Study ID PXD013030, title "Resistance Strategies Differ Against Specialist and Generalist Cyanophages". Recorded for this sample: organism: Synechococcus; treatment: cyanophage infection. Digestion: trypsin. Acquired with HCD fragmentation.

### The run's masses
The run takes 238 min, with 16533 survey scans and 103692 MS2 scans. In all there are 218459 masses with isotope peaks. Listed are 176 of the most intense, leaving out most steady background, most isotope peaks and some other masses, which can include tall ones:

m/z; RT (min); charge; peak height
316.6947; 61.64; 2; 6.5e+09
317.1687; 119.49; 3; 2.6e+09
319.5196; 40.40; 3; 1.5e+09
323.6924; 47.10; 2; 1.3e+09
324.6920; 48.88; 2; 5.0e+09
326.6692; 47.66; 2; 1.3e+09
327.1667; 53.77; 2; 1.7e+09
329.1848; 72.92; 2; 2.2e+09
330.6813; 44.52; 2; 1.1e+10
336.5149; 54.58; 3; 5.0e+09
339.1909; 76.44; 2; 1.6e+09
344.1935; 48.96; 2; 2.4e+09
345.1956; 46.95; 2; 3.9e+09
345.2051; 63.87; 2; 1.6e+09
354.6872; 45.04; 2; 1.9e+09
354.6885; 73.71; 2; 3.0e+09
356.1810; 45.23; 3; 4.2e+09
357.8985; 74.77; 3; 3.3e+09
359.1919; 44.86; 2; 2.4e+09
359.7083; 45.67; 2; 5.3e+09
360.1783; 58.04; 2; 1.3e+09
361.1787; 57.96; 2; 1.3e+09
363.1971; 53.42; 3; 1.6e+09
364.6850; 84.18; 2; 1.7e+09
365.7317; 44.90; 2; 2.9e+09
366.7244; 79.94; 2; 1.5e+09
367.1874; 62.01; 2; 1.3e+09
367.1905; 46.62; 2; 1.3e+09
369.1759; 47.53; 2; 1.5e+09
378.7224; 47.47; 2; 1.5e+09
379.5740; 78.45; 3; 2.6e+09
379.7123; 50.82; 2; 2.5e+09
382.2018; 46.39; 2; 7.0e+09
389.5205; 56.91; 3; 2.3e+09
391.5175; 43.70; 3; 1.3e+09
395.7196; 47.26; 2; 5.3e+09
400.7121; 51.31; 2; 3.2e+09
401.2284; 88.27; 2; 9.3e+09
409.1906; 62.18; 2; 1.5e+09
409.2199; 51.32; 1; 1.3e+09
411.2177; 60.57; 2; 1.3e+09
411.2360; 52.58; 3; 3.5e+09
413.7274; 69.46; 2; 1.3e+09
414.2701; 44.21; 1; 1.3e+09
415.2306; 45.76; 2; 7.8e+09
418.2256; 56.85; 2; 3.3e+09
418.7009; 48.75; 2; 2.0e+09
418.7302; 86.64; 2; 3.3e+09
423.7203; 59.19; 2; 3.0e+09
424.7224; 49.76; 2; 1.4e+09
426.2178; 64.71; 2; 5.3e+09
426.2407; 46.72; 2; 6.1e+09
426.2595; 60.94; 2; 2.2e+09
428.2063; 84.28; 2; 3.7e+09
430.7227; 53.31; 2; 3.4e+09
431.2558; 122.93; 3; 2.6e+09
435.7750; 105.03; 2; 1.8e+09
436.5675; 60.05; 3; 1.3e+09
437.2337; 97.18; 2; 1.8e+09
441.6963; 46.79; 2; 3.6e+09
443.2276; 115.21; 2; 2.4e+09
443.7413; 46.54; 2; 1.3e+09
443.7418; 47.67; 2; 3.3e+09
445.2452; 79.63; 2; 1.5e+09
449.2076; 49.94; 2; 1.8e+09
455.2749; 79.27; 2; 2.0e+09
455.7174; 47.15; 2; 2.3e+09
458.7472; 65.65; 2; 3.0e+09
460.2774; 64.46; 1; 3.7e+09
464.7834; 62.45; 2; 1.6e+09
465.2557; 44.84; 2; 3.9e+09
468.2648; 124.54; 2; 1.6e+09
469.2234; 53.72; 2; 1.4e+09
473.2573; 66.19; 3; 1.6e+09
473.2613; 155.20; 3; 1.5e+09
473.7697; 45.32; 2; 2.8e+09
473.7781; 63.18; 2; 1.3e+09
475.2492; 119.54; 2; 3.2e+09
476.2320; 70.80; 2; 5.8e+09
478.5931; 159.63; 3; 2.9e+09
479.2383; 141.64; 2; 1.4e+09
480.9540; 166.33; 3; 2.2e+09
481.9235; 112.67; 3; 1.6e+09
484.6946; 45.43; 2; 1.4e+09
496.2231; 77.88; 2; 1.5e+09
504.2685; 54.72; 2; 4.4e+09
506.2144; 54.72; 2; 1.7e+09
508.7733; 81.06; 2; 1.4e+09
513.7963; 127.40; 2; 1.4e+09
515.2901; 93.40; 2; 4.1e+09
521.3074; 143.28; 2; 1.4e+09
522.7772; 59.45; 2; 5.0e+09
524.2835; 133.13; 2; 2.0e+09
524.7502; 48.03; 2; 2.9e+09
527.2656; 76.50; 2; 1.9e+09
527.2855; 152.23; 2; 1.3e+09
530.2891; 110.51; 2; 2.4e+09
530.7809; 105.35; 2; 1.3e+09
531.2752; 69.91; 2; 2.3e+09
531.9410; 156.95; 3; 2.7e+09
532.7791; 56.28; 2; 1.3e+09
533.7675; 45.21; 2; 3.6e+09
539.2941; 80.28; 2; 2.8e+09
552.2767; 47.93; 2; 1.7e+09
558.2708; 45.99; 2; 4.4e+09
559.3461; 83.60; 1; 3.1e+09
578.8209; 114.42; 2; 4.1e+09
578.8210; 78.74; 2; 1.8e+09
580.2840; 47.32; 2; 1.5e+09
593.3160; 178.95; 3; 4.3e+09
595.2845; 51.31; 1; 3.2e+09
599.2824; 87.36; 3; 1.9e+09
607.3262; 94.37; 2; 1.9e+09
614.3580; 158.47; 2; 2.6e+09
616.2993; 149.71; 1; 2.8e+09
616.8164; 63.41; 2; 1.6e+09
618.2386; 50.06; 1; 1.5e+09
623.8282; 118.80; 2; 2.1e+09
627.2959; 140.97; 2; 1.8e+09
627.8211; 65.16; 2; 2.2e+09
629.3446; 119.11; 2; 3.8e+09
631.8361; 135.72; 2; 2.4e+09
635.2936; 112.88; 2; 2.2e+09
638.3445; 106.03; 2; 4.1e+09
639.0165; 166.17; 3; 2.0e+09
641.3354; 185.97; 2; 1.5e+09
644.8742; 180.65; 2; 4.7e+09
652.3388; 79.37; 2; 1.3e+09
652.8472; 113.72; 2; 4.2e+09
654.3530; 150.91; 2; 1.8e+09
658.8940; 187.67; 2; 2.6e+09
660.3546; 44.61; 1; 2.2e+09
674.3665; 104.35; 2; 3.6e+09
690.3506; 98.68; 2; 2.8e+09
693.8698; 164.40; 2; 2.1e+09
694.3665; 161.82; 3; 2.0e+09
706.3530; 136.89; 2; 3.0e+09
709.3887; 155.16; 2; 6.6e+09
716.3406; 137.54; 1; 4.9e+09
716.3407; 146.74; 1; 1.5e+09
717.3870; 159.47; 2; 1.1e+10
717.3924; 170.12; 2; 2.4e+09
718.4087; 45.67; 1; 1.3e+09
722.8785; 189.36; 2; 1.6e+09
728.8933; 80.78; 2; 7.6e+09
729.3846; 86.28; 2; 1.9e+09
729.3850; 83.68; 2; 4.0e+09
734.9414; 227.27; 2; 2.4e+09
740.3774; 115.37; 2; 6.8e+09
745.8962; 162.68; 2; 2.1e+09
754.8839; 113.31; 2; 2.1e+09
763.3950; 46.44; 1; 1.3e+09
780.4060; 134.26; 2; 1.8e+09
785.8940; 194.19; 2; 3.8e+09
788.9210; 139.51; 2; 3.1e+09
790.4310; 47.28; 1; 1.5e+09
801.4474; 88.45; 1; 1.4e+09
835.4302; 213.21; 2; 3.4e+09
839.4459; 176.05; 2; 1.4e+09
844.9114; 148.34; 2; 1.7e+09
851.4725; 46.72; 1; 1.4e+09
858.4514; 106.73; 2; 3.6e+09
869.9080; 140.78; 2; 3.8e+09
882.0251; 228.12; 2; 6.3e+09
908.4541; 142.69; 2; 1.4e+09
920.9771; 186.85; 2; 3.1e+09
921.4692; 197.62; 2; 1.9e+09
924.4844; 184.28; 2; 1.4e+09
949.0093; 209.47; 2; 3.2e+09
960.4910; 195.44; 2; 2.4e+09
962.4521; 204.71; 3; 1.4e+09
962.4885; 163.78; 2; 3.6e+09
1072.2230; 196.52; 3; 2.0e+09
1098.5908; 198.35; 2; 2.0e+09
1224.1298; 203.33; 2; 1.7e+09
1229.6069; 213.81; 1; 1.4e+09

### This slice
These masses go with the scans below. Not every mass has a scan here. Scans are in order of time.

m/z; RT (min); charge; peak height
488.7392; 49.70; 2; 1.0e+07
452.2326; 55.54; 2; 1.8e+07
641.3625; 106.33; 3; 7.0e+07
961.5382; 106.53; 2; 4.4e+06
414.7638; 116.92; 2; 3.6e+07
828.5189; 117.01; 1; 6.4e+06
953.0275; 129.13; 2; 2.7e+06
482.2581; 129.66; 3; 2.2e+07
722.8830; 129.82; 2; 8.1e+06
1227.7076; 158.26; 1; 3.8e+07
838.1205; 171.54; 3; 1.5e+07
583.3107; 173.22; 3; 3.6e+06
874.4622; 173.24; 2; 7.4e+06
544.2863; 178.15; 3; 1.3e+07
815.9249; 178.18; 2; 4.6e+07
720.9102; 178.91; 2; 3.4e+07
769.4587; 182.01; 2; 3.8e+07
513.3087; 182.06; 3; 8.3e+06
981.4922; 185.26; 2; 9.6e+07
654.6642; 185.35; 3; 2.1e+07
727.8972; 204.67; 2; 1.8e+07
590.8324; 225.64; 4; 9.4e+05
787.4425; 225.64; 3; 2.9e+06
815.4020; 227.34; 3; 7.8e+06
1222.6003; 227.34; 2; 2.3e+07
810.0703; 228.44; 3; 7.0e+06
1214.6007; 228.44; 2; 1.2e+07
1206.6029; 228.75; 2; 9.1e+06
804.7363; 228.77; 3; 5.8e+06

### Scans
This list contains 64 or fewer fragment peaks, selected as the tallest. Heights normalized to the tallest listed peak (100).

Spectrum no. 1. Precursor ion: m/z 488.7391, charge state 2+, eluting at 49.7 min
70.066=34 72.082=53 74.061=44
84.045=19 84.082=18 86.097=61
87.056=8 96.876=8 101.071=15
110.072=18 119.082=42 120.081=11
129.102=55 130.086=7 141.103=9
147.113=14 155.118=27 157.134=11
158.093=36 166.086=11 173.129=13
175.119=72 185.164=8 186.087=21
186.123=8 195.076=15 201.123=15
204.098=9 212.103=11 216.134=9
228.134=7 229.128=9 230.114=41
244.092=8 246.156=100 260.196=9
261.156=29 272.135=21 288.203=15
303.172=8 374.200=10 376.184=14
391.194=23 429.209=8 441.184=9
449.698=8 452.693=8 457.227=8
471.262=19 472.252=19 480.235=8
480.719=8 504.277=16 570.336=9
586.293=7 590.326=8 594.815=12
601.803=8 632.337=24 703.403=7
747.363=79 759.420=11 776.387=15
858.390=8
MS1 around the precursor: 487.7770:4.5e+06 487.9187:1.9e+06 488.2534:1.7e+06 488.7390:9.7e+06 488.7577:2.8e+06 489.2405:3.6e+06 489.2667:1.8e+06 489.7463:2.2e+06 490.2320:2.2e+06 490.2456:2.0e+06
Peptide call: TQDQLSER
Match confidence: confident
Runners-up: none found
Labelled peaks: 175.119 -> y1 | 391.194 -> y3 | 504.277 -> y4 | 632.337 -> y5 | 747.363 -> y6 | 230.114 -> b2 | 158.093 -> y1-NH3 | 858.390 -> y7-NH3 | 429.209 -> y7-H2O^2+ | 212.103 -> b2-H2O | 74.061 -> a1 | 84.045 -> Imm-E-H2O | 86.097 -> Imm-L/I | 101.071 -> Imm-Q

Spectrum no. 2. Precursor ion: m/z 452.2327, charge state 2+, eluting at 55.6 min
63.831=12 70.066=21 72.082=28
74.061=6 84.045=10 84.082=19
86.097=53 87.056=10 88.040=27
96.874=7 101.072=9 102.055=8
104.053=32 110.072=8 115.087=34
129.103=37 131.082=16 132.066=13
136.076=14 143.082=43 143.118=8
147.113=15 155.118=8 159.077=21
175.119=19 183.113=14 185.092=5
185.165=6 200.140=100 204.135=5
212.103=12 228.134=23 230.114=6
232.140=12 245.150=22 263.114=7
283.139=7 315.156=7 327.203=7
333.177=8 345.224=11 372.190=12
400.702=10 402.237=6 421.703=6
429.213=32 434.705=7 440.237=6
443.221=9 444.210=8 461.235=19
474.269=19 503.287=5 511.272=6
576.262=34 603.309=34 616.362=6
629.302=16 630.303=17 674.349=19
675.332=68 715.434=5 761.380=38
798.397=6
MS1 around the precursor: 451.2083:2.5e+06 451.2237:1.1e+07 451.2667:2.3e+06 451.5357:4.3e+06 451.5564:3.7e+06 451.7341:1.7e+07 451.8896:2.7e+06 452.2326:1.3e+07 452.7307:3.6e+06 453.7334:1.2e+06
Peptide call: AASAEELGR
Match confidence: confident
Runners-up: none found
Labelled peaks: 175.119 -> y1 | 232.140 -> y2 | 345.224 -> y3 | 474.269 -> y4 | 603.309 -> y5 | 674.349 -> y6 | 761.380 -> y7 | 143.082 -> b2 | 230.114 -> b3 | 372.190 -> y7-H2O^2+ | 212.103 -> b3-H2O | 283.139 -> b4-H2O | 115.087 -> a2 | 443.221 -> precursor-H2O^2+ | 84.045 -> Imm-E-H2O | 86.097 -> Imm-L/I | 102.055 -> Imm-E

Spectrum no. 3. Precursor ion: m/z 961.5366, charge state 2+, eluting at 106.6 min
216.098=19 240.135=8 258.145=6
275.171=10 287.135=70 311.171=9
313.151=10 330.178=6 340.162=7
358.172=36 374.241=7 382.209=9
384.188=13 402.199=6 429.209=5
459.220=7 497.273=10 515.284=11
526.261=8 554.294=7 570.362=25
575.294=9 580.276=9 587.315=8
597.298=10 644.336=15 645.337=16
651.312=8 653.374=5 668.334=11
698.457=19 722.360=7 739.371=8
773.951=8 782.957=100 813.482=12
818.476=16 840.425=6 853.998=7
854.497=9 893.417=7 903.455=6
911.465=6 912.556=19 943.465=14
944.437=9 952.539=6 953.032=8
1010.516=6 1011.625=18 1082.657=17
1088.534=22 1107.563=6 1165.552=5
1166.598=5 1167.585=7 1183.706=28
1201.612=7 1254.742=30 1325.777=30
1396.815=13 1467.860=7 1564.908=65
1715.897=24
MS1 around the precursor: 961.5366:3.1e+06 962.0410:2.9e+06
Peptide call: TNAAPAAAATAVVDKPVVQK
Match confidence: confident
Runners-up: none found
Labelled peaks: 275.171 -> y2 | 374.241 -> y3 | 570.362 -> y5 | 698.457 -> y6 | 813.482 -> y7 | 912.556 -> y8 | 1011.625 -> y9 | 1082.657 -> y10 | 1183.706 -> y11 | 1254.742 -> y12 | 1325.777 -> y13 | 1396.815 -> y14 | 1467.860 -> y15 | 1564.908 -> y16 | 782.957 -> y16^2+ | 818.476 -> y17^2+ | 853.998 -> y18^2+ | 216.098 -> b2 | 287.135 -> b3 | 358.172 -> b4 | 526.261 -> b6 | 597.298 -> b7 | 668.334 -> b8 | 739.371 -> b9 | 840.425 -> b10 | 911.465 -> b11 | 258.145 -> y2-NH3 | 773.951 -> y16-H2O^2+ | 340.162 -> b4-H2O | 580.276 -> b7-NH3 | 651.312 -> b8-NH3 | 330.178 -> a4 | 952.539 -> precursor-H2O^2+ | 953.032 -> precursor-NH3^2+ | 240.135 -> AAP internal | 311.171 -> AAPA internal | 382.209 -> PAAAA internal | 854.497 -> y18^2+ isotope

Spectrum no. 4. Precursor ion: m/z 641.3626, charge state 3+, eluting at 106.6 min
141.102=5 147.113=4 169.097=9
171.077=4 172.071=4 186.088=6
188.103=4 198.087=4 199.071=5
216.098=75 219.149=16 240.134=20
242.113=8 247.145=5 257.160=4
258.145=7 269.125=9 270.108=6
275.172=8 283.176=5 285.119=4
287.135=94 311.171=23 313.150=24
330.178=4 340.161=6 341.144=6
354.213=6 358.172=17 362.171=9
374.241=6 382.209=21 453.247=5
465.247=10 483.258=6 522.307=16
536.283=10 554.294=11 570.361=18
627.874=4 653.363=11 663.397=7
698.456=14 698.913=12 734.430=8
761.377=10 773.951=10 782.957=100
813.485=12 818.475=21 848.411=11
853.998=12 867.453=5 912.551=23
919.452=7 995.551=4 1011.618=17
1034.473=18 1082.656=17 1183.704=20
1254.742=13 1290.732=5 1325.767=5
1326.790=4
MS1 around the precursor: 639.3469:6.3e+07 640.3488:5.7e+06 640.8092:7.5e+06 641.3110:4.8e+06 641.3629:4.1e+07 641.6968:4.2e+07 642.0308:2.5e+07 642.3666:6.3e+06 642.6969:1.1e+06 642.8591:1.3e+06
The same neutral mass as scan 3, in a different charge state and at about the same time. Recurring here: that scan's y8, y9, y10, y11, y12, y16^2+, y17^2+ and y18^2+.
Peptide call: TNAAPAAAATAVVDKPVVQK
Match confidence: confident
Runners-up: none found
Labelled peaks: 147.113 -> y1 | 275.172 -> y2 | 374.241 -> y3 | 570.361 -> y5 | 698.456 -> y6 | 813.485 -> y7 | 912.551 -> y8 | 1011.618 -> y9 | 1082.656 -> y10 | 1183.704 -> y11 | 1254.742 -> y12 | 627.874 -> y12^2+ | 663.397 -> y13^2+ | 698.913 -> y14^2+ | 734.430 -> y15^2+ | 782.957 -> y16^2+ | 818.475 -> y17^2+ | 853.998 -> y18^2+ | 216.098 -> b2 | 287.135 -> b3 | 358.172 -> b4 | 257.160 -> y2-H2O | 258.145 -> y2-NH3 | 773.951 -> y16-H2O^2+ | 198.087 -> b2-H2O | 199.071 -> b2-NH3 | 269.125 -> b3-H2O | 270.108 -> b3-NH3 | 340.161 -> b4-H2O | 341.144 -> b4-NH3 | 188.103 -> a2 | 330.178 -> a4 | 141.102 -> AP-CO internal | 169.097 -> AP internal | 186.088 -> NA internal | 240.134 -> AAP internal | 311.171 -> AAPA internal | 382.209 -> PAAAA internal | 483.258 -> PAAAAT internal
Probably mixed in: VFDASGETELGR/2 at m/z 640.81, with 247.145 -> b2 | 362.171 -> b3 | 761.377 -> y7 | 848.411 -> y8 | 919.452 -> y9 | 1034.473 -> y10

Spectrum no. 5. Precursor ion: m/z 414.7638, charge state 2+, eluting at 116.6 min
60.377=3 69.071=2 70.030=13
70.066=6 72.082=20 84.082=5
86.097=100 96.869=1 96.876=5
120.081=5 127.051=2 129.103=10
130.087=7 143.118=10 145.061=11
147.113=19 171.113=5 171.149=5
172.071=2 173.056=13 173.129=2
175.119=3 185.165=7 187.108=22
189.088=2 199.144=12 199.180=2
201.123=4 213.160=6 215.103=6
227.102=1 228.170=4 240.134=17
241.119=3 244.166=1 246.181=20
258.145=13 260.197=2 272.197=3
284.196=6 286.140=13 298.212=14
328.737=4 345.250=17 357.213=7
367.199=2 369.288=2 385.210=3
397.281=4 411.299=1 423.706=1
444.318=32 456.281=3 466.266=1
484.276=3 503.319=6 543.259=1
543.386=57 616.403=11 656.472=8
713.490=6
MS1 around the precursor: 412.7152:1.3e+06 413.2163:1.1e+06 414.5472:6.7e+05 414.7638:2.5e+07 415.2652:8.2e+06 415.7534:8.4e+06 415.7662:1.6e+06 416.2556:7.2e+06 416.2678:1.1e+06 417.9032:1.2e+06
Peptide call: N[+0.9840]GIVVVVK
Match confidence: confident
Runners-up: none found
Labelled peaks: 147.113 -> y1 | 246.181 -> y2 | 345.250 -> y3 | 444.318 -> y4 | 543.386 -> y5 | 272.197 -> y5^2+ | 656.472 -> y6 | 328.737 -> y6^2+ | 713.490 -> y7 | 173.056 -> b2 | 286.140 -> b3 | 385.210 -> b4 | 484.276 -> b5 | 129.103 -> y1-H2O | 130.087 -> y1-NH3 | 228.170 -> y2-H2O | 367.199 -> b4-H2O | 466.266 -> b5-H2O | 145.061 -> a2 | 258.145 -> a3 | 357.213 -> a4 | 456.281 -> a5 | 143.118 -> GI-CO internal | 171.113 -> GI internal | 171.149 -> VV-CO internal | 185.165 -> IV-CO internal | 199.144 -> VV internal | 213.160 -> IV internal | 298.212 -> VVV internal | 397.281 -> VVVV internal | 411.299 -> IVVV internal | 72.082 -> Imm-V | 84.082 -> Imm-K-NH3 | 86.097 -> Imm-L/I

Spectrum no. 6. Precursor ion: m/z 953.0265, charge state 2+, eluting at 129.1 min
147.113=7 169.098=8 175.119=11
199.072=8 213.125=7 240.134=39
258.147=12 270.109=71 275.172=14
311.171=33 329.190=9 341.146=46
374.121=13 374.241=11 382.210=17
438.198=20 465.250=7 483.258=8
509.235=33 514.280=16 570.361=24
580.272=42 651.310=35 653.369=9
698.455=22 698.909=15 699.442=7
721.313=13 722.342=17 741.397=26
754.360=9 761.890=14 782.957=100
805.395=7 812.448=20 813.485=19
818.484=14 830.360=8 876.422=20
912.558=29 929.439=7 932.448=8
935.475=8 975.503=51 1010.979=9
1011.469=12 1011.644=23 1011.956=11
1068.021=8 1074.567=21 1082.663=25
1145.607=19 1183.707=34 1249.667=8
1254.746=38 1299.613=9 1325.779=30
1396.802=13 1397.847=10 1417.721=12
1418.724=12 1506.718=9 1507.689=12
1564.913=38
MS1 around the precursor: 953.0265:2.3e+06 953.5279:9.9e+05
Compared with scan 3, the neutral mass is about 17.02 Da lighter. Shared peaks include that scan's y10, y11, y12, y13, y14, y16, y16^2+ and y17^2+. Moved by the same mass: that scan's b2 to 199.072, b3 to 270.109, b4 to 341.146, b6 to 509.235, b7 to 580.272.
Peptide call: TN[-17.0265]AAPAAAATAVVDKPVVQK
Match confidence: leaning
Runners-up: none found
Labelled peaks: 147.113 -> y1 | 275.172 -> y2 | 374.241 -> y3 | 570.361 -> y5 | 698.455 -> y6 | 813.485 -> y7 | 912.558 -> y8 | 1082.663 -> y10 | 1183.707 -> y11 | 1254.746 -> y12 | 1325.779 -> y13 | 1396.802 -> y14 | 698.909 -> y14^2+ | 1564.913 -> y16 | 782.957 -> y16^2+ | 818.484 -> y17^2+ | 199.072 -> b2 | 270.109 -> b3 | 341.146 -> b4 | 438.198 -> b5 | 509.235 -> b6 | 580.272 -> b7 | 651.310 -> b8 | 722.342 -> b9 | 258.147 -> y2-NH3 | 876.422 -> b11-H2O | 1074.567 -> b13-H2O | 169.098 -> AP internal | 240.134 -> AAP internal | 311.171 -> AAPA internal | 382.210 -> PAAAA internal | 483.258 -> PAAAAT internal

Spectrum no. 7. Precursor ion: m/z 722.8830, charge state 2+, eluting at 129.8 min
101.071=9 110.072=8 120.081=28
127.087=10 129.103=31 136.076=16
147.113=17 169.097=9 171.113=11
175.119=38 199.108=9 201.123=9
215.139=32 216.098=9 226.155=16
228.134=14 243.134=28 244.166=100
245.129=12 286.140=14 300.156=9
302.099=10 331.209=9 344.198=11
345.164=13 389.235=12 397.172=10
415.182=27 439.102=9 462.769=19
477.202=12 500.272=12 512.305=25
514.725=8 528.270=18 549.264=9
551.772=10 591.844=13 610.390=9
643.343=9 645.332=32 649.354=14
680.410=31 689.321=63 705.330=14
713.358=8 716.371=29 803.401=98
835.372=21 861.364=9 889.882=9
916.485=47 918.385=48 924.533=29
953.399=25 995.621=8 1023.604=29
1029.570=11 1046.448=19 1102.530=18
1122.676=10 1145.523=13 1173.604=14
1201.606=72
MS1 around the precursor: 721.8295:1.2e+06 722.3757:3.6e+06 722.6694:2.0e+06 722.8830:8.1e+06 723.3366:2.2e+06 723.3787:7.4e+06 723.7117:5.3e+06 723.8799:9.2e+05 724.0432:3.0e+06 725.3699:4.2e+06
Peptide call: LEGDLLSAGQEGVR via the M+1 peak
Match confidence: fairly confident
Runners-up: FDGFRPDPVAVPK (doubtful)
More than one peptide fits the precursor and some of the fragments.
Labelled peaks, taking the likeliest candidate: 175.119 -> y1 | 331.209 -> y3 | 645.332 -> y6 | 716.371 -> y7 | 803.401 -> y8 | 916.485 -> y9 | 1029.570 -> y10 | 243.134 -> b2 | 300.156 -> b3 | 415.182 -> b4 | 528.270 -> b5 | 397.172 -> b4-H2O | 215.139 -> a2 | 500.272 -> a5 | 216.098 -> SAG internal | 286.140 -> GDL internal | 302.099 -> EGD internal | 101.071 -> Imm-Q
Probably mixed in: VVREPVPFVVQGGDPQSSDR/3 at m/z 723.38, with 680.410 -> b6 | 689.321 -> y6 | 924.533 -> b8 | 1023.604 -> b9 | 1046.448 -> y10 | 1145.523 -> y11

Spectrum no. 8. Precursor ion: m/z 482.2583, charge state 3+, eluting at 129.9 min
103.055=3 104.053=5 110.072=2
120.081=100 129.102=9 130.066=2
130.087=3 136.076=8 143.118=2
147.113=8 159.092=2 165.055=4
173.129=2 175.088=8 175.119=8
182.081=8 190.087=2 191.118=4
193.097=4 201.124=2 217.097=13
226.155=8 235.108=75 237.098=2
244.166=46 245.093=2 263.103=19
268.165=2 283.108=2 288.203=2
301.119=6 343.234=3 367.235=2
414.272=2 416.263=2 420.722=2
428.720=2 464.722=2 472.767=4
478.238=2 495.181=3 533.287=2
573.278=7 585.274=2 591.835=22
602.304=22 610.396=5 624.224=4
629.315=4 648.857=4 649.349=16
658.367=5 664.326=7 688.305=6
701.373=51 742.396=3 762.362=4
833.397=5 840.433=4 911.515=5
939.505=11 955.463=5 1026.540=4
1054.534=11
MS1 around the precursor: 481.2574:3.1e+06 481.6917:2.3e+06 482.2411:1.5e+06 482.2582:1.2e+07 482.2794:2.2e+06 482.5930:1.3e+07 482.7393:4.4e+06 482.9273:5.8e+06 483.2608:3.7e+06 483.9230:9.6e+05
Peptide call: FDGFRPDPVAVPK
Match confidence: confident
Runners-up: none found
Labelled peaks: 147.113 -> y1 | 244.166 -> y2 | 343.234 -> y3 | 414.272 -> y4 | 610.396 -> y6 | 591.835 -> y11^2+ | 649.349 -> y12^2+ | 263.103 -> b2 | 129.102 -> y1-H2O | 130.087 -> y1-NH3 | 226.155 -> y2-H2O | 245.093 -> b2-H2O | 235.108 -> a2 | 268.165 -> PVA internal | 367.235 -> PVAV internal | 120.081 -> Imm-F

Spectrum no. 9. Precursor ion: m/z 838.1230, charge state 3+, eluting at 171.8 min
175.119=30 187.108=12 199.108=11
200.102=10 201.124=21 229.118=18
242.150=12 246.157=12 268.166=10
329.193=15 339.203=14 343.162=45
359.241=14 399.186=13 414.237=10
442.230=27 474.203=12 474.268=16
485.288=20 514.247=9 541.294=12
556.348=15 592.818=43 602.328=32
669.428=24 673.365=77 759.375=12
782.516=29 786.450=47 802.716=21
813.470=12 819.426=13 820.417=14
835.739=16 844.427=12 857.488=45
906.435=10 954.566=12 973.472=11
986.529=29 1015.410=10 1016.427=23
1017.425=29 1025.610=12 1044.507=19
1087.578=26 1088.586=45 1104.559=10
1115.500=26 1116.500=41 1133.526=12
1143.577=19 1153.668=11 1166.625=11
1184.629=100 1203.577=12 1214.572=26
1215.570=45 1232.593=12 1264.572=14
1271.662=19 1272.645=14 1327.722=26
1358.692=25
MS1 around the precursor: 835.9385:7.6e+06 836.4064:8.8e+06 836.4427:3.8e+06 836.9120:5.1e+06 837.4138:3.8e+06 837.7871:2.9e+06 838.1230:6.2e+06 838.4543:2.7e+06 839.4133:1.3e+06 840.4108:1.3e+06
Peptide call: LKAGSVLIGDAQSSPTEALAQDIAR via the M+1 peak
Match confidence: confident
Runners-up: none found
Labelled peaks: 175.119 -> y1 | 246.157 -> y2 | 359.241 -> y3 | 474.268 -> y4 | 602.328 -> y5 | 673.365 -> y6 | 786.450 -> y7 | 857.488 -> y8 | 986.529 -> y9 | 1087.578 -> y10 | 1184.629 -> y11 | 592.818 -> y11^2+ | 1271.662 -> y12 | 1358.692 -> y13 | 556.348 -> b6 | 669.428 -> b7 | 782.516 -> b8 | 954.566 -> b10 | 1025.610 -> b11 | 1153.668 -> b12 | 1327.722 -> b14 | 1166.625 -> y11-H2O | 819.426 -> b17-NH3^2+ | 187.108 -> SV internal | 199.108 -> PT internal | 200.102 -> AQ internal | 201.124 -> DI-CO internal | 229.118 -> DI internal | 399.186 -> PTEA internal | 1088.586 -> y10 isotope

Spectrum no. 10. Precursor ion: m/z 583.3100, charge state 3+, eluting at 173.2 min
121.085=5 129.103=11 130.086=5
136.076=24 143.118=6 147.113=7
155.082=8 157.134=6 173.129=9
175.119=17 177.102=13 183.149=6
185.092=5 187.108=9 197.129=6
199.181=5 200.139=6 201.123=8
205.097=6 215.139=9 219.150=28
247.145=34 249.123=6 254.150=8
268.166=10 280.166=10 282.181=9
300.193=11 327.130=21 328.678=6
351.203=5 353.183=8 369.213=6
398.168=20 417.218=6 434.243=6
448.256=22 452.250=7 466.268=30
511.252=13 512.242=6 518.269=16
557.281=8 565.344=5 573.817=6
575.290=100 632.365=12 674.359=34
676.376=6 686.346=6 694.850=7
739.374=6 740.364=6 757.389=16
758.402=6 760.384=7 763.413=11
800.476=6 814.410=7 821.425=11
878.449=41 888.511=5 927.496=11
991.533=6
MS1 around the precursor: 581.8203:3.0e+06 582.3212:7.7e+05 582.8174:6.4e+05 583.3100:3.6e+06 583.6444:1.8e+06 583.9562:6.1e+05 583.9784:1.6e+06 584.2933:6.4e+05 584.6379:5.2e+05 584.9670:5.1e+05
Peptide call: VFIPNDAIGFVGTNQR
Match confidence: confident
Runners-up: none found
Labelled peaks: 175.119 -> y1 | 417.218 -> y3 | 518.269 -> y4 | 575.290 -> y5 | 674.359 -> y6 | 821.425 -> y7 | 878.449 -> y8 | 991.533 -> y9 | 694.850 -> y13^2+ | 247.145 -> b2 | 686.346 -> b6 | 757.389 -> b7 | 927.496 -> b9 | 557.281 -> y5-H2O | 328.678 -> y6-H2O^2+ | 739.374 -> b7-H2O | 740.364 -> b7-NH3 | 219.150 -> a2 | 177.102 -> GF-CO internal | 205.097 -> GF internal | 327.130 -> PND internal | 398.168 -> PNDA internal | 511.252 -> PNDAI internal

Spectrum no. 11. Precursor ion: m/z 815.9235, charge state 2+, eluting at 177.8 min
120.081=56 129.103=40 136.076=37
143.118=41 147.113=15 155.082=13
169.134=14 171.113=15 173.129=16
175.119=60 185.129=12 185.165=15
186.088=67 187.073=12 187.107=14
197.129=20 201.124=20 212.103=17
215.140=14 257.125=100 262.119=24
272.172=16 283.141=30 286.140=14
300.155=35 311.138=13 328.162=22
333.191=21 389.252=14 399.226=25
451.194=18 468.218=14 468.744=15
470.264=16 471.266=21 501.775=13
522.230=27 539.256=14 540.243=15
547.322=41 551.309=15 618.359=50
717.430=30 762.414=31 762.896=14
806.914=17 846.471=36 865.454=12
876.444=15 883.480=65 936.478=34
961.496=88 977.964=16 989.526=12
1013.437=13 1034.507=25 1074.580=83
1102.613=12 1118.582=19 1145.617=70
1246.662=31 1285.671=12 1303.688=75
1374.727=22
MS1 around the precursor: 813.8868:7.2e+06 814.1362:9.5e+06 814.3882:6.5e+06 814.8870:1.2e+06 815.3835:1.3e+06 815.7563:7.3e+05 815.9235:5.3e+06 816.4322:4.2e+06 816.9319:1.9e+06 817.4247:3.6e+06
Peptide call: ANAAGTALDEVAGTLTR
Match confidence: confident
Runners-up: none found
Labelled peaks: 175.119 -> y1 | 389.252 -> y3 | 547.322 -> y5 | 618.359 -> y6 | 717.430 -> y7 | 846.471 -> y8 | 961.496 -> y9 | 1074.580 -> y10 | 1145.617 -> y11 | 1246.662 -> y12 | 1303.688 -> y13 | 1374.727 -> y14 | 186.088 -> b2 | 257.125 -> b3 | 328.162 -> b4 | 1285.671 -> y13-H2O | 311.138 -> b4-NH3 | 468.218 -> b6-H2O | 539.256 -> b7-H2O | 540.243 -> b7-NH3 | 806.914 -> precursor-H2O^2+ | 143.118 -> VA-CO internal | 171.113 -> VA internal | 185.129 -> AL internal | 197.129 -> TL-H2O internal | 215.140 -> TL internal | 300.155 -> ALD internal

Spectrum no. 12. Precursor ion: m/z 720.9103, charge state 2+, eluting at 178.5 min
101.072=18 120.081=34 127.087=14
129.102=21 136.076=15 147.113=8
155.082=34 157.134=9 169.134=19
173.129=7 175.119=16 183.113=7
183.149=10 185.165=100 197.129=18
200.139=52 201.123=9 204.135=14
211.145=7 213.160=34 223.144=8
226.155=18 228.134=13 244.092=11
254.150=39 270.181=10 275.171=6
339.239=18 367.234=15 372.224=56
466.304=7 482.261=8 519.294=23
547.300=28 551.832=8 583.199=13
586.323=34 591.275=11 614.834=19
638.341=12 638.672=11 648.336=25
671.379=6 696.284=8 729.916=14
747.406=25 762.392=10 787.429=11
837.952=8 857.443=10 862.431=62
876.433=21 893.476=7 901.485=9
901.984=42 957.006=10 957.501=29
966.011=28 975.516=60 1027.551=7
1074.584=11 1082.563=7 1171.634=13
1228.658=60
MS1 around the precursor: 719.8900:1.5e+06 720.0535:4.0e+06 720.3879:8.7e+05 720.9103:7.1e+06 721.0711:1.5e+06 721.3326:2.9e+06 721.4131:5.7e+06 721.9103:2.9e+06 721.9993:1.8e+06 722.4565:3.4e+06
Peptide call: VIGPVLDVEFPAGK
Match confidence: confident
Runners-up: none found
Labelled peaks: 147.113 -> y1 | 204.135 -> y2 | 275.171 -> y3 | 372.224 -> y4 | 519.294 -> y5 | 648.336 -> y6 | 747.406 -> y7 | 862.431 -> y8 | 975.516 -> y9 | 1074.584 -> y10 | 1171.634 -> y11 | 586.323 -> y11^2+ | 1228.658 -> y12 | 614.834 -> y12^2+ | 671.379 -> y13^2+ | 213.160 -> b2 | 270.181 -> b3 | 367.234 -> b4 | 466.304 -> b5 | 129.102 -> y1-H2O | 957.501 -> y9-H2O | 185.165 -> a2 | 339.239 -> a4 | 127.087 -> GP-CO internal | 155.082 -> GP internal | 169.134 -> PV-CO internal | 197.129 -> PV internal | 254.150 -> GPV internal | 120.081 -> Imm-F

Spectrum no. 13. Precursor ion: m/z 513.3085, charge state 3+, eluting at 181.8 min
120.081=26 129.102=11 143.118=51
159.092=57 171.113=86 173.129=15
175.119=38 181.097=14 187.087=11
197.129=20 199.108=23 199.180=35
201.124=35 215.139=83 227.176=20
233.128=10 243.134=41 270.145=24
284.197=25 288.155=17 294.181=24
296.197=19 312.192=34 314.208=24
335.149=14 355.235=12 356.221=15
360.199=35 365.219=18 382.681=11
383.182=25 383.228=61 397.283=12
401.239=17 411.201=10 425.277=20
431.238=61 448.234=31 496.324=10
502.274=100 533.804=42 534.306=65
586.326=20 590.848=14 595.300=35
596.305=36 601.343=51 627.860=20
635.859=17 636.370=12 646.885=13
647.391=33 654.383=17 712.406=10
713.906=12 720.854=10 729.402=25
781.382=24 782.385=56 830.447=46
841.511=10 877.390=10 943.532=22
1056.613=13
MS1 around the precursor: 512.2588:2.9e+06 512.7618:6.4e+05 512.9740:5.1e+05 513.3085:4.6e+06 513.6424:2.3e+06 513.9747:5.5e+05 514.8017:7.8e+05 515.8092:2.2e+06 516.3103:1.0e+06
Peptide call: AVIPTIITQVAAGQR
Match confidence: confident
Runners-up: none found
Labelled peaks: 175.119 -> y1 | 360.199 -> y3 | 431.238 -> y4 | 502.274 -> y5 | 601.343 -> y6 | 729.402 -> y7 | 830.447 -> y8 | 943.532 -> y9 | 1056.613 -> y10 | 627.860 -> y12^2+ | 171.113 -> b2 | 284.197 -> b3 | 143.118 -> a2 | 294.181 -> IPT-H2O internal | 312.192 -> IPT internal | 425.277 -> IPTI internal | 654.383 -> PTIITQ internal

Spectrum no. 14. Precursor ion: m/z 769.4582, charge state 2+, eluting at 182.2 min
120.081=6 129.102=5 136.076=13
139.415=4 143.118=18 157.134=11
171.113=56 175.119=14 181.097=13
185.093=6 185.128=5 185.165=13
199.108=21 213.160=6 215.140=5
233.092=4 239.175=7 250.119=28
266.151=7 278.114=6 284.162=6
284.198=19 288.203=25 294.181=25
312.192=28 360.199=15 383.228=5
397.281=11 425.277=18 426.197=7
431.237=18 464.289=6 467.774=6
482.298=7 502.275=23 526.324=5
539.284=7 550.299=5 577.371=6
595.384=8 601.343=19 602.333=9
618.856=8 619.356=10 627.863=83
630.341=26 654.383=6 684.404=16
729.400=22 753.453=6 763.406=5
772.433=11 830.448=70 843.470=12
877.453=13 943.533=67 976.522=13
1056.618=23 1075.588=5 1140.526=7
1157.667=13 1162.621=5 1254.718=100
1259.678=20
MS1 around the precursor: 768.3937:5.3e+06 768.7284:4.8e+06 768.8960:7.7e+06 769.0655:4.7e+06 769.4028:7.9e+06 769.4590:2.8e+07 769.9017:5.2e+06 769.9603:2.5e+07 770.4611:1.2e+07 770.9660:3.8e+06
The same neutral mass as scan 13, in a different charge state and at about the same time. Recurring here: scan 13's y4, y5, y6, y7, y8, y9, y10 and y12^2+.
Peptide call: AVIPTIITQVAAGQR
Match confidence: confident
Runners-up: none found
Labelled peaks: 175.119 -> y1 | 360.199 -> y3 | 431.237 -> y4 | 502.275 -> y5 | 601.343 -> y6 | 729.400 -> y7 | 830.448 -> y8 | 943.533 -> y9 | 1056.618 -> y10 | 1157.667 -> y11 | 1254.718 -> y12 | 627.863 -> y12^2+ | 684.404 -> y13^2+ | 171.113 -> b2 | 284.198 -> b3 | 482.298 -> b5 | 595.384 -> b6 | 618.856 -> y12-H2O^2+ | 464.289 -> b5-H2O | 577.371 -> b6-H2O | 143.118 -> a2 | 181.097 -> PT-H2O internal | 185.165 -> VI-CO internal | 199.108 -> PT internal | 213.160 -> VI internal | 215.140 -> TI internal | 294.181 -> IPT-H2O internal | 312.192 -> IPT internal | 425.277 -> IPTI internal | 526.324 -> PTIIT internal | 654.383 -> PTIITQ internal | 619.356 -> y12-H2O^2+ isotope

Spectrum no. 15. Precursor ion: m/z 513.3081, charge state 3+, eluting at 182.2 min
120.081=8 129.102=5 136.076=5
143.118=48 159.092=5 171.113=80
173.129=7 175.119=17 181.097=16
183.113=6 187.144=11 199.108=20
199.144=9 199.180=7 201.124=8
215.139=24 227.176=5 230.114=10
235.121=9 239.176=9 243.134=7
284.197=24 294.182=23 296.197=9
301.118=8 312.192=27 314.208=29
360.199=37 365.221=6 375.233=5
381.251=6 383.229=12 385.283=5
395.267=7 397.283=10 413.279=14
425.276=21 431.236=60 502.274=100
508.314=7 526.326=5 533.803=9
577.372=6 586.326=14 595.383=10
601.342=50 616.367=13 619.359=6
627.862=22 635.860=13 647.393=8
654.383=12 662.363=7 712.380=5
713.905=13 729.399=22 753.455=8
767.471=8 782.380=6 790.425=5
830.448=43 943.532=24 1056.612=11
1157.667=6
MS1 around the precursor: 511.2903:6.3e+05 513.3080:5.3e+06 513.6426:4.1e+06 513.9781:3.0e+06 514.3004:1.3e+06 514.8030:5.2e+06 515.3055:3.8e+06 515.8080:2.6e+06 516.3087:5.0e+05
Same neutral mass as scan 14, in a different charge state and at about the same time. Recurring here: scan 14's y5, y6, y7, y8, y9, y10, y11 and y12^2+.
Peptide call: AVIPTIITQVAAGQR
Match confidence: confident
Runners-up: none found
Labelled peaks: 175.119 -> y1 | 360.199 -> y3 | 431.236 -> y4 | 502.274 -> y5 | 601.342 -> y6 | 729.399 -> y7 | 830.448 -> y8 | 943.532 -> y9 | 1056.612 -> y10 | 1157.667 -> y11 | 627.862 -> y12^2+ | 171.113 -> b2 | 284.197 -> b3 | 381.251 -> b4 | 595.383 -> b6 | 712.380 -> y7-NH3 | 577.372 -> b6-H2O | 143.118 -> a2 | 181.097 -> PT-H2O internal | 187.144 -> TI-CO internal | 199.108 -> PT internal | 199.180 -> II-CO internal | 215.139 -> TI internal | 227.176 -> II internal | 230.114 -> TQ internal | 294.182 -> IPT-H2O internal | 312.192 -> IPT internal | 425.276 -> IPTI internal | 526.326 -> PTIIT internal | 654.383 -> PTIITQ internal

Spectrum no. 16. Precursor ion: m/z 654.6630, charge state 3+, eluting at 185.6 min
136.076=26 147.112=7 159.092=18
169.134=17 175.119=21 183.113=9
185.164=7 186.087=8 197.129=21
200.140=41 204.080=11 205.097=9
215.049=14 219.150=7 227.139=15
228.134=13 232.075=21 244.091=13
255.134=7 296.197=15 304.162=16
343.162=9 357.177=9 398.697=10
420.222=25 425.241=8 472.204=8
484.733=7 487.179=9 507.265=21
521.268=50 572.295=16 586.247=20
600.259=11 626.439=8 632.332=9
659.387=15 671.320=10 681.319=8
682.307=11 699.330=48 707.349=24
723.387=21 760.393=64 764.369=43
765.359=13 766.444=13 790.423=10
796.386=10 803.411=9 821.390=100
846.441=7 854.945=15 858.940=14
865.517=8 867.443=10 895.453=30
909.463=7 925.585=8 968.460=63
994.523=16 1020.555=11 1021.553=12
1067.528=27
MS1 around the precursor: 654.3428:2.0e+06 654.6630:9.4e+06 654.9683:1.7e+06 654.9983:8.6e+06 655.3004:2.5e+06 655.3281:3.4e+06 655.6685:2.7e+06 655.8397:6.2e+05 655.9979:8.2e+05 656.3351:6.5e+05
Peptide call: IDQDQVPVVFGGWTSASR
Match confidence: confident
Runners-up: none found
Labelled peaks: 175.119 -> y1 | 420.222 -> y4 | 521.268 -> y5 | 707.349 -> y6 | 764.369 -> y7 | 821.390 -> y8 | 968.460 -> y9 | 484.733 -> y9^2+ | 1067.528 -> y10 | 632.332 -> y12^2+ | 803.411 -> y15^2+ | 867.443 -> y16^2+ | 357.177 -> b3 | 472.204 -> b4 | 600.259 -> b5 | 699.330 -> b6 | 796.386 -> b7 | 895.453 -> b8 | 994.523 -> b9 | 681.319 -> b6-H2O | 682.307 -> b6-NH3 | 169.134 -> VP-CO internal | 197.129 -> VP internal | 200.140 -> QV-CO internal | 205.097 -> FG internal | 228.134 -> QV internal | 296.197 -> VPV internal | 343.162 -> DQV internal | 487.179 -> DQDQ internal | 159.092 -> Imm-W

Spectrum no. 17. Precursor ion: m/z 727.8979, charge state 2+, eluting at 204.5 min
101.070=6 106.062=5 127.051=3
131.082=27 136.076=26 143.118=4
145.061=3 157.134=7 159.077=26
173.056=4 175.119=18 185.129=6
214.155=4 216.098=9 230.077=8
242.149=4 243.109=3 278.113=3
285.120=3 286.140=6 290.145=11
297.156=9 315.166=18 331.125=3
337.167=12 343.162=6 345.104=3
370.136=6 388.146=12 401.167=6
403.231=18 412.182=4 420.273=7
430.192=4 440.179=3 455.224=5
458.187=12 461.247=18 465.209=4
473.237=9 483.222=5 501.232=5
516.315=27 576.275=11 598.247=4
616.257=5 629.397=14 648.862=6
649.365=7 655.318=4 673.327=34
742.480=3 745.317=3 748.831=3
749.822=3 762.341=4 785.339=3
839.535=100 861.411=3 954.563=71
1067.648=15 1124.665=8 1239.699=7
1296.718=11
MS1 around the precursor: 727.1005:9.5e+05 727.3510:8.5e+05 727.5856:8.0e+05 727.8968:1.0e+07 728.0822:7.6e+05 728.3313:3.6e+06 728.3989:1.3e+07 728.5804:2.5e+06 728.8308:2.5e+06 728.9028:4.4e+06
Peptide call: SAGN[+0.9840]GIDPLLLIDR
Match confidence: confident
Runners-up: none found
Labelled peaks: 175.119 -> y1 | 290.145 -> y2 | 403.231 -> y3 | 516.315 -> y4 | 629.397 -> y5 | 742.480 -> y6 | 839.535 -> y7 | 420.273 -> y7^2+ | 954.563 -> y8 | 1067.648 -> y9 | 1124.665 -> y10 | 1239.699 -> y11 | 1296.718 -> y12 | 648.862 -> y12^2+ | 159.077 -> b2 | 216.098 -> b3 | 331.125 -> b4 | 388.146 -> b5 | 501.232 -> b6 | 616.257 -> b7 | 370.136 -> b5-H2O | 483.222 -> b6-H2O | 598.247 -> b7-H2O | 131.082 -> a2 | 473.237 -> a6 | 145.061 -> GN[+0.9840]-CO internal | 173.056 -> GN[+0.9840] internal | 230.077 -> GN[+0.9840]G internal | 286.140 -> N[+0.9840]GI internal | 343.162 -> GN[+0.9840]GI internal | 401.167 -> N[+0.9840]GID internal | 649.365 -> y12^2+ isotope

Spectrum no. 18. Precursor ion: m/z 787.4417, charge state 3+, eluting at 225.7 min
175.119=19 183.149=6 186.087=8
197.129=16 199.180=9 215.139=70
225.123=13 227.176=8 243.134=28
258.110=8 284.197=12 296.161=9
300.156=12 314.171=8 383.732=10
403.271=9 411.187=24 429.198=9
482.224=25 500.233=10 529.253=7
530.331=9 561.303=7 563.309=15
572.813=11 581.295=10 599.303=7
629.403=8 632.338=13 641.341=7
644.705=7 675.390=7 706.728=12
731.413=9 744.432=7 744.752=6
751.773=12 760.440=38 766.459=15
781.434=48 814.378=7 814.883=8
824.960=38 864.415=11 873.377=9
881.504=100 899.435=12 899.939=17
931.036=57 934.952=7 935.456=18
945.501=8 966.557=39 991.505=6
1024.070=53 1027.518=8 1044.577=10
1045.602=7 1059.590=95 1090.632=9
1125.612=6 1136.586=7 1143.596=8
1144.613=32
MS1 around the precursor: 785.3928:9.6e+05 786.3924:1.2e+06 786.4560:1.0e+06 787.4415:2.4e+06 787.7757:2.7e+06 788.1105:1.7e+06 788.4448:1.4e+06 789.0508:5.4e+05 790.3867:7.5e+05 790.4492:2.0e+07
Peptide call: ELADAVLEGLREQGIHVLLER
Match confidence: fairly confident
Runners-up: none found
Labelled peaks: 175.119 -> y1 | 530.331 -> y4 | 629.403 -> y5 | 766.459 -> y6 | 383.732 -> y6^2+ | 675.390 -> y11^2+ | 760.440 -> y13^2+ | 824.960 -> y14^2+ | 881.504 -> y15^2+ | 931.036 -> y16^2+ | 966.557 -> y17^2+ | 1024.070 -> y18^2+ | 1059.590 -> y19^2+ | 706.728 -> y19^3+ | 243.134 -> b2 | 314.171 -> b3 | 429.198 -> b4 | 500.233 -> b5 | 599.303 -> b6 | 225.123 -> b2-H2O | 296.161 -> b3-H2O | 411.187 -> b4-H2O | 482.224 -> b5-H2O | 581.295 -> b6-H2O | 215.139 -> a2 | 781.434 -> precursor-H2O^3+ | 186.087 -> QG internal | 199.180 -> LL-CO internal | 227.176 -> LL internal | 258.110 -> EQ internal | 284.197 -> AVL internal | 300.156 -> LAD internal

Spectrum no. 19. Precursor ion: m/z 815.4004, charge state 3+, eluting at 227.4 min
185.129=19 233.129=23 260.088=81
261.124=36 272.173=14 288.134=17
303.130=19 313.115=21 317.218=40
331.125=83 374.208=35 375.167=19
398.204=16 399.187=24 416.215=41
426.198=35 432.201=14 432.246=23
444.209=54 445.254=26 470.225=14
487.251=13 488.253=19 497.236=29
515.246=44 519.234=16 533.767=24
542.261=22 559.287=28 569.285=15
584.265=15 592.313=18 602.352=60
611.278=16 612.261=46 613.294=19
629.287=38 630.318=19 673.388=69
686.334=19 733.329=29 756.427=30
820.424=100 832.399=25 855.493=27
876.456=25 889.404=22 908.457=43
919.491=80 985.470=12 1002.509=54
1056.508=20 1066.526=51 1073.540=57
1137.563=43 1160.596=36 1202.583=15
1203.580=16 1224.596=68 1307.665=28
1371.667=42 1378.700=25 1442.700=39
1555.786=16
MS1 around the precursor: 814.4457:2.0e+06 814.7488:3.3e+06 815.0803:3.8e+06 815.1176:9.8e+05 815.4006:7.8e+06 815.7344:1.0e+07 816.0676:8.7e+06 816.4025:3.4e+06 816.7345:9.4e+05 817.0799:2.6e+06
Peptide call: SGDALANPYLAFSAM[+15.9949]VM[+15.9949]AGLDGIK
Match confidence: confident
Runners-up: none found
Labelled peaks: 317.218 -> y3 | 432.246 -> y4 | 602.352 -> y6 | 673.388 -> y7 | 820.424 -> y8 | 919.491 -> y9 | 1066.526 -> y10 | 533.767 -> y10^2+ | 1137.563 -> y11 | 569.285 -> y11^2+ | 1224.596 -> y12 | 1371.667 -> y13 | 686.334 -> y13^2+ | 1442.700 -> y14 | 1555.786 -> y15 | 908.457 -> y17^2+ | 260.088 -> b3 | 331.125 -> b4 | 444.209 -> b5 | 515.246 -> b6 | 629.287 -> b7 | 889.404 -> b9 | 756.427 -> y8-CH4SO | 855.493 -> y9-CH4SO | 1160.596 -> y12-CH4SO | 1307.665 -> y13-CH4SO | 1378.700 -> y14-CH4SO | 876.456 -> y17-CH4SO^2+ | 313.115 -> b4-H2O | 426.198 -> b5-H2O | 497.236 -> b6-H2O | 611.278 -> b7-H2O | 612.261 -> b7-NH3 | 985.470 -> b10-NH3 | 1056.508 -> b11-NH3 | 1202.583 -> b12-H2O | 303.130 -> a4 | 416.215 -> a5 | 487.251 -> a6 | 185.129 -> AL internal | 233.129 -> PY-CO internal | 261.124 -> PY internal | 374.208 -> PYL internal | 375.167 -> NPY internal | 488.253 -> NPYL internal | 592.313 -> PYLAF internal | 1203.580 -> b12-H2O isotope
Probably mixed in: ASVQASAAQLEALGAELVDVSC[+57.0215]PR/3 at m/z 814.75, with 272.173 -> y2 | 432.201 -> y3 | 519.234 -> y4 | 733.329 -> y6 | 832.399 -> y7

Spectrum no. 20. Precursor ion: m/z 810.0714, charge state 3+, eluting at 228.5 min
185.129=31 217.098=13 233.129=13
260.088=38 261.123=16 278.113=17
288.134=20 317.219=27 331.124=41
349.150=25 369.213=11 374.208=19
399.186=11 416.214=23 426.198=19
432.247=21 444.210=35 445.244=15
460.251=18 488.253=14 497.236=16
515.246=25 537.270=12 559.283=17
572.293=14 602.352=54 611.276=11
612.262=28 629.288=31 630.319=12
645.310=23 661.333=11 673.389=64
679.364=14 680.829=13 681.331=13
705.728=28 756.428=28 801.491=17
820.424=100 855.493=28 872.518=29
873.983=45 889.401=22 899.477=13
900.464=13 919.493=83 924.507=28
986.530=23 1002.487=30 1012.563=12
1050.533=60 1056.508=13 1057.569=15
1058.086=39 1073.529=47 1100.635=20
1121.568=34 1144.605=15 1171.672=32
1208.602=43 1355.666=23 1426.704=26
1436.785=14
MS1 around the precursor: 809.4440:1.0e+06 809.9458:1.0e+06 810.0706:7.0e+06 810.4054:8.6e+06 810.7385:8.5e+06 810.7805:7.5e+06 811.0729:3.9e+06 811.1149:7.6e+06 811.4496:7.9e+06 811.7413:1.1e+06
Against scan 19, this peptide measures about 15.99 Da lighter. The peaks in common include scan 19's b7, b9, y3, y4, y6, y7, y8 and y9. Moved by the same mass: scan 19's y10 to 1050.533, y11 to 1121.568, y12 to 1208.602, y13 to 1355.666, y14 to 1426.704.
Peptide call: SGDALANPYLAFSAMVM[+15.9949]AGLDGIK
Match confidence: confident
Runners-up: none found
Labelled peaks: 317.219 -> y3 | 432.247 -> y4 | 602.352 -> y6 | 673.389 -> y7 | 820.424 -> y8 | 919.493 -> y9 | 460.251 -> y9^2+ | 1050.533 -> y10 | 1121.568 -> y11 | 1208.602 -> y12 | 1355.666 -> y13 | 1426.704 -> y14 | 900.464 -> y17^2+ | 260.088 -> b3 | 331.124 -> b4 | 444.210 -> b5 | 515.246 -> b6 | 629.288 -> b7 | 889.401 -> b9 | 1002.487 -> b10 | 1073.529 -> b11 | 756.428 -> y8-CH4SO | 855.493 -> y9-CH4SO | 986.530 -> y10-CH4SO | 1057.569 -> y11-CH4SO | 1144.605 -> y12-CH4SO | 426.198 -> b5-H2O | 497.236 -> b6-H2O | 611.276 -> b7-H2O | 612.262 -> b7-NH3 | 1056.508 -> b11-NH3 | 416.214 -> a5 | 185.129 -> AL internal | 233.129 -> PY-CO internal | 261.123 -> PY internal | 374.208 -> PYL internal | 445.244 -> PYLA internal | 488.253 -> NPYL internal

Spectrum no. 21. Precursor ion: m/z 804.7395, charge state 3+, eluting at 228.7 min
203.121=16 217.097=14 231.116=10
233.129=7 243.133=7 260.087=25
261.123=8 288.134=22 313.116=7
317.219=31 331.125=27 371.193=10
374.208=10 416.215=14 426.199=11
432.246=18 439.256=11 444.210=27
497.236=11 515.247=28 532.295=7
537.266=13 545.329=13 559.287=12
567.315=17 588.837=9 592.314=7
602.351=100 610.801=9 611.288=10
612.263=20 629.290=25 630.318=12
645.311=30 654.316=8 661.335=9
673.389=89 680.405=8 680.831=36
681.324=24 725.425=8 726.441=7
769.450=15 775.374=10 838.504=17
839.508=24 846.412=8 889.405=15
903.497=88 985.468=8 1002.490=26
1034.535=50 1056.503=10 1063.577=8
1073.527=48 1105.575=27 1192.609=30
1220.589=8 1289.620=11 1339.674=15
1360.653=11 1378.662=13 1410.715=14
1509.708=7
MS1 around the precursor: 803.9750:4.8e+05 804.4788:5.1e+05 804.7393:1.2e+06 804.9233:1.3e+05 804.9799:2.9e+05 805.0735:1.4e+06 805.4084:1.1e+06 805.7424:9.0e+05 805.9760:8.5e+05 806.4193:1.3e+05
Compared with scan 20, this peptide measures about 16.00 Da lighter. The peaks in common include scan 20's b7, b9, b10, b11, y3, y4, y6 and y7. Moved by the same mass: scan 20's y9 to 903.497, y10 to 1034.535, y11 to 1105.575, y12 to 1192.609, y13 to 1339.674.
Peptide call: SGDALANPYLAFSAMVMAGLDGIK
Match confidence: confident
Runners-up: none found
Labelled peaks: 317.219 -> y3 | 432.246 -> y4 | 545.329 -> y5 | 602.351 -> y6 | 673.389 -> y7 | 903.497 -> y9 | 1034.535 -> y10 | 1105.575 -> y11 | 1192.609 -> y12 | 1339.674 -> y13 | 1410.715 -> y14 | 260.087 -> b3 | 331.125 -> b4 | 444.210 -> b5 | 515.247 -> b6 | 629.290 -> b7 | 889.405 -> b9 | 1002.490 -> b10 | 1073.527 -> b11 | 1220.589 -> b12 | 1378.662 -> b14 | 1509.708 -> b15 | 661.335 -> y13-H2O^2+ | 313.116 -> b4-H2O | 426.199 -> b5-H2O | 497.236 -> b6-H2O | 612.263 -> b7-NH3 | 985.468 -> b10-NH3 | 1056.503 -> b11-NH3 | 1289.620 -> b13-H2O | 1360.653 -> b14-H2O | 416.215 -> a5 | 203.121 -> MV-CO internal | 231.116 -> MV internal | 233.129 -> PY-CO internal | 261.123 -> PY internal | 371.193 -> DALA internal | 374.208 -> PYL internal | 592.314 -> PYLAF internal

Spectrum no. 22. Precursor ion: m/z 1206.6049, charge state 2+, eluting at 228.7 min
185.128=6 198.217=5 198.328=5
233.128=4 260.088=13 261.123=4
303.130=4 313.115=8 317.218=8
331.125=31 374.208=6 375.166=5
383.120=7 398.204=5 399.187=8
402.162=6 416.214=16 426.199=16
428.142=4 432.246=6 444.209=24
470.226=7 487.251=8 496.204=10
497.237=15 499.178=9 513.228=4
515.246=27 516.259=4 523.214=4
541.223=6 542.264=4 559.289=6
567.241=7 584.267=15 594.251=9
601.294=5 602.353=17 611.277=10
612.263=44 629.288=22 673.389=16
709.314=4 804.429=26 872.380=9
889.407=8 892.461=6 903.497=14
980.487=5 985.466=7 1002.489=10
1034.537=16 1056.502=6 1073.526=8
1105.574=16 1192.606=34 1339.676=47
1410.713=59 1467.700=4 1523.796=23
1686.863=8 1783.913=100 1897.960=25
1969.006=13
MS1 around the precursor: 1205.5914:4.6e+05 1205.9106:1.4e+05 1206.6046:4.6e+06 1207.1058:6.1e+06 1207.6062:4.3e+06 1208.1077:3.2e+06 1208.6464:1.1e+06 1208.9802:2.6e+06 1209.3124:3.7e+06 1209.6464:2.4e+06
The same neutral mass as scan 21, at another charge and at about the same time. The peaks in common include that scan's y6, y7, y9, y10, y11, y12, y13 and y14.
Peptide call: SGDALANPYLAFSAMVMAGLDGIK
Match confidence: confident
Runners-up: none found
Labelled peaks: 317.218 -> y3 | 432.246 -> y4 | 602.353 -> y6 | 673.389 -> y7 | 804.429 -> y8 | 903.497 -> y9 | 1034.537 -> y10 | 1105.574 -> y11 | 1192.606 -> y12 | 1339.676 -> y13 | 1410.713 -> y14 | 1523.796 -> y15 | 1686.863 -> y16 | 1783.913 -> y17 | 892.461 -> y17^2+ | 1897.960 -> y18 | 1969.006 -> y19 | 260.088 -> b3 | 331.125 -> b4 | 444.209 -> b5 | 515.246 -> b6 | 629.288 -> b7 | 889.407 -> b9 | 1002.489 -> b10 | 1073.526 -> b11 | 313.115 -> b4-H2O | 426.199 -> b5-H2O | 497.237 -> b6-H2O | 611.277 -> b7-H2O | 612.263 -> b7-NH3 | 709.314 -> b8-NH3 | 872.380 -> b9-NH3 | 985.466 -> b10-NH3 | 1056.502 -> b11-NH3 | 303.130 -> a4 | 416.214 -> a5 | 487.251 -> a6 | 601.294 -> a7 | 185.128 -> AL internal | 233.128 -> PY-CO internal | 261.123 -> PY internal | 374.208 -> PYL internal | 375.166 -> NPY internal

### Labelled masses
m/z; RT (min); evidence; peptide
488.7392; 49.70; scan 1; TQDQLSER
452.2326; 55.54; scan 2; AASAEELGR
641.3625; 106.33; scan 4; TNAAPAAAATAVVDKPVVQK
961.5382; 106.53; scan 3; TNAAPAAAATAVVDKPVVQK
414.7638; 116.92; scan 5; N[+0.9840]GIVVVVK
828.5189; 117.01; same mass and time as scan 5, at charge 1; N[+0.9840]GIVVVVK
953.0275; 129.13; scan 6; TN[-17.0265]AAPAAAATAVVDKPVVQK (uncertain)
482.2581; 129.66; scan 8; FDGFRPDPVAVPK
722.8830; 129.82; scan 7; LEGDLLSAGQEGVR via the M+1 peak
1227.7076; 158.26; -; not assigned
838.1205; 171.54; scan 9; LKAGSVLIGDAQSSPTEALAQDIAR via the M+1 peak
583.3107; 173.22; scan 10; VFIPNDAIGFVGTNQR
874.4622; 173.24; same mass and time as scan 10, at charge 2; VFIPNDAIGFVGTNQR
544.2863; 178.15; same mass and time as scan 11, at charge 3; ANAAGTALDEVAGTLTR
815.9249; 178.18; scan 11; ANAAGTALDEVAGTLTR
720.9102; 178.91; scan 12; VIGPVLDVEFPAGK
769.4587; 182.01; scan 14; AVIPTIITQVAAGQR
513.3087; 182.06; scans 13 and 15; AVIPTIITQVAAGQR
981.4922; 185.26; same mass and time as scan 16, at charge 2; IDQDQVPVVFGGWTSASR
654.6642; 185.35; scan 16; IDQDQVPVVFGGWTSASR
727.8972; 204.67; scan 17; SAGN[+0.9840]GIDPLLLIDR
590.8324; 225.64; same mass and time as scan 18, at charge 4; ELADAVLEGLREQGIHVLLER
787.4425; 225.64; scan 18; ELADAVLEGLREQGIHVLLER
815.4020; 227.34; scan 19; SGDALANPYLAFSAM[+15.9949]VM[+15.9949]AGLDGIK
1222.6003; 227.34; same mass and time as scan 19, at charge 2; SGDALANPYLAFSAM[+15.9949]VM[+15.9949]AGLDGIK
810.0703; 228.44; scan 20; SGDALANPYLAFSAMVM[+15.9949]AGLDGIK
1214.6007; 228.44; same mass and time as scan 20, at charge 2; SGDALANPYLAFSAMVM[+15.9949]AGLDGIK
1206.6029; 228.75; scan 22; SGDALANPYLAFSAMVMAGLDGIK
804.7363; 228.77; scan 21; SGDALANPYLAFSAMVMAGLDGIK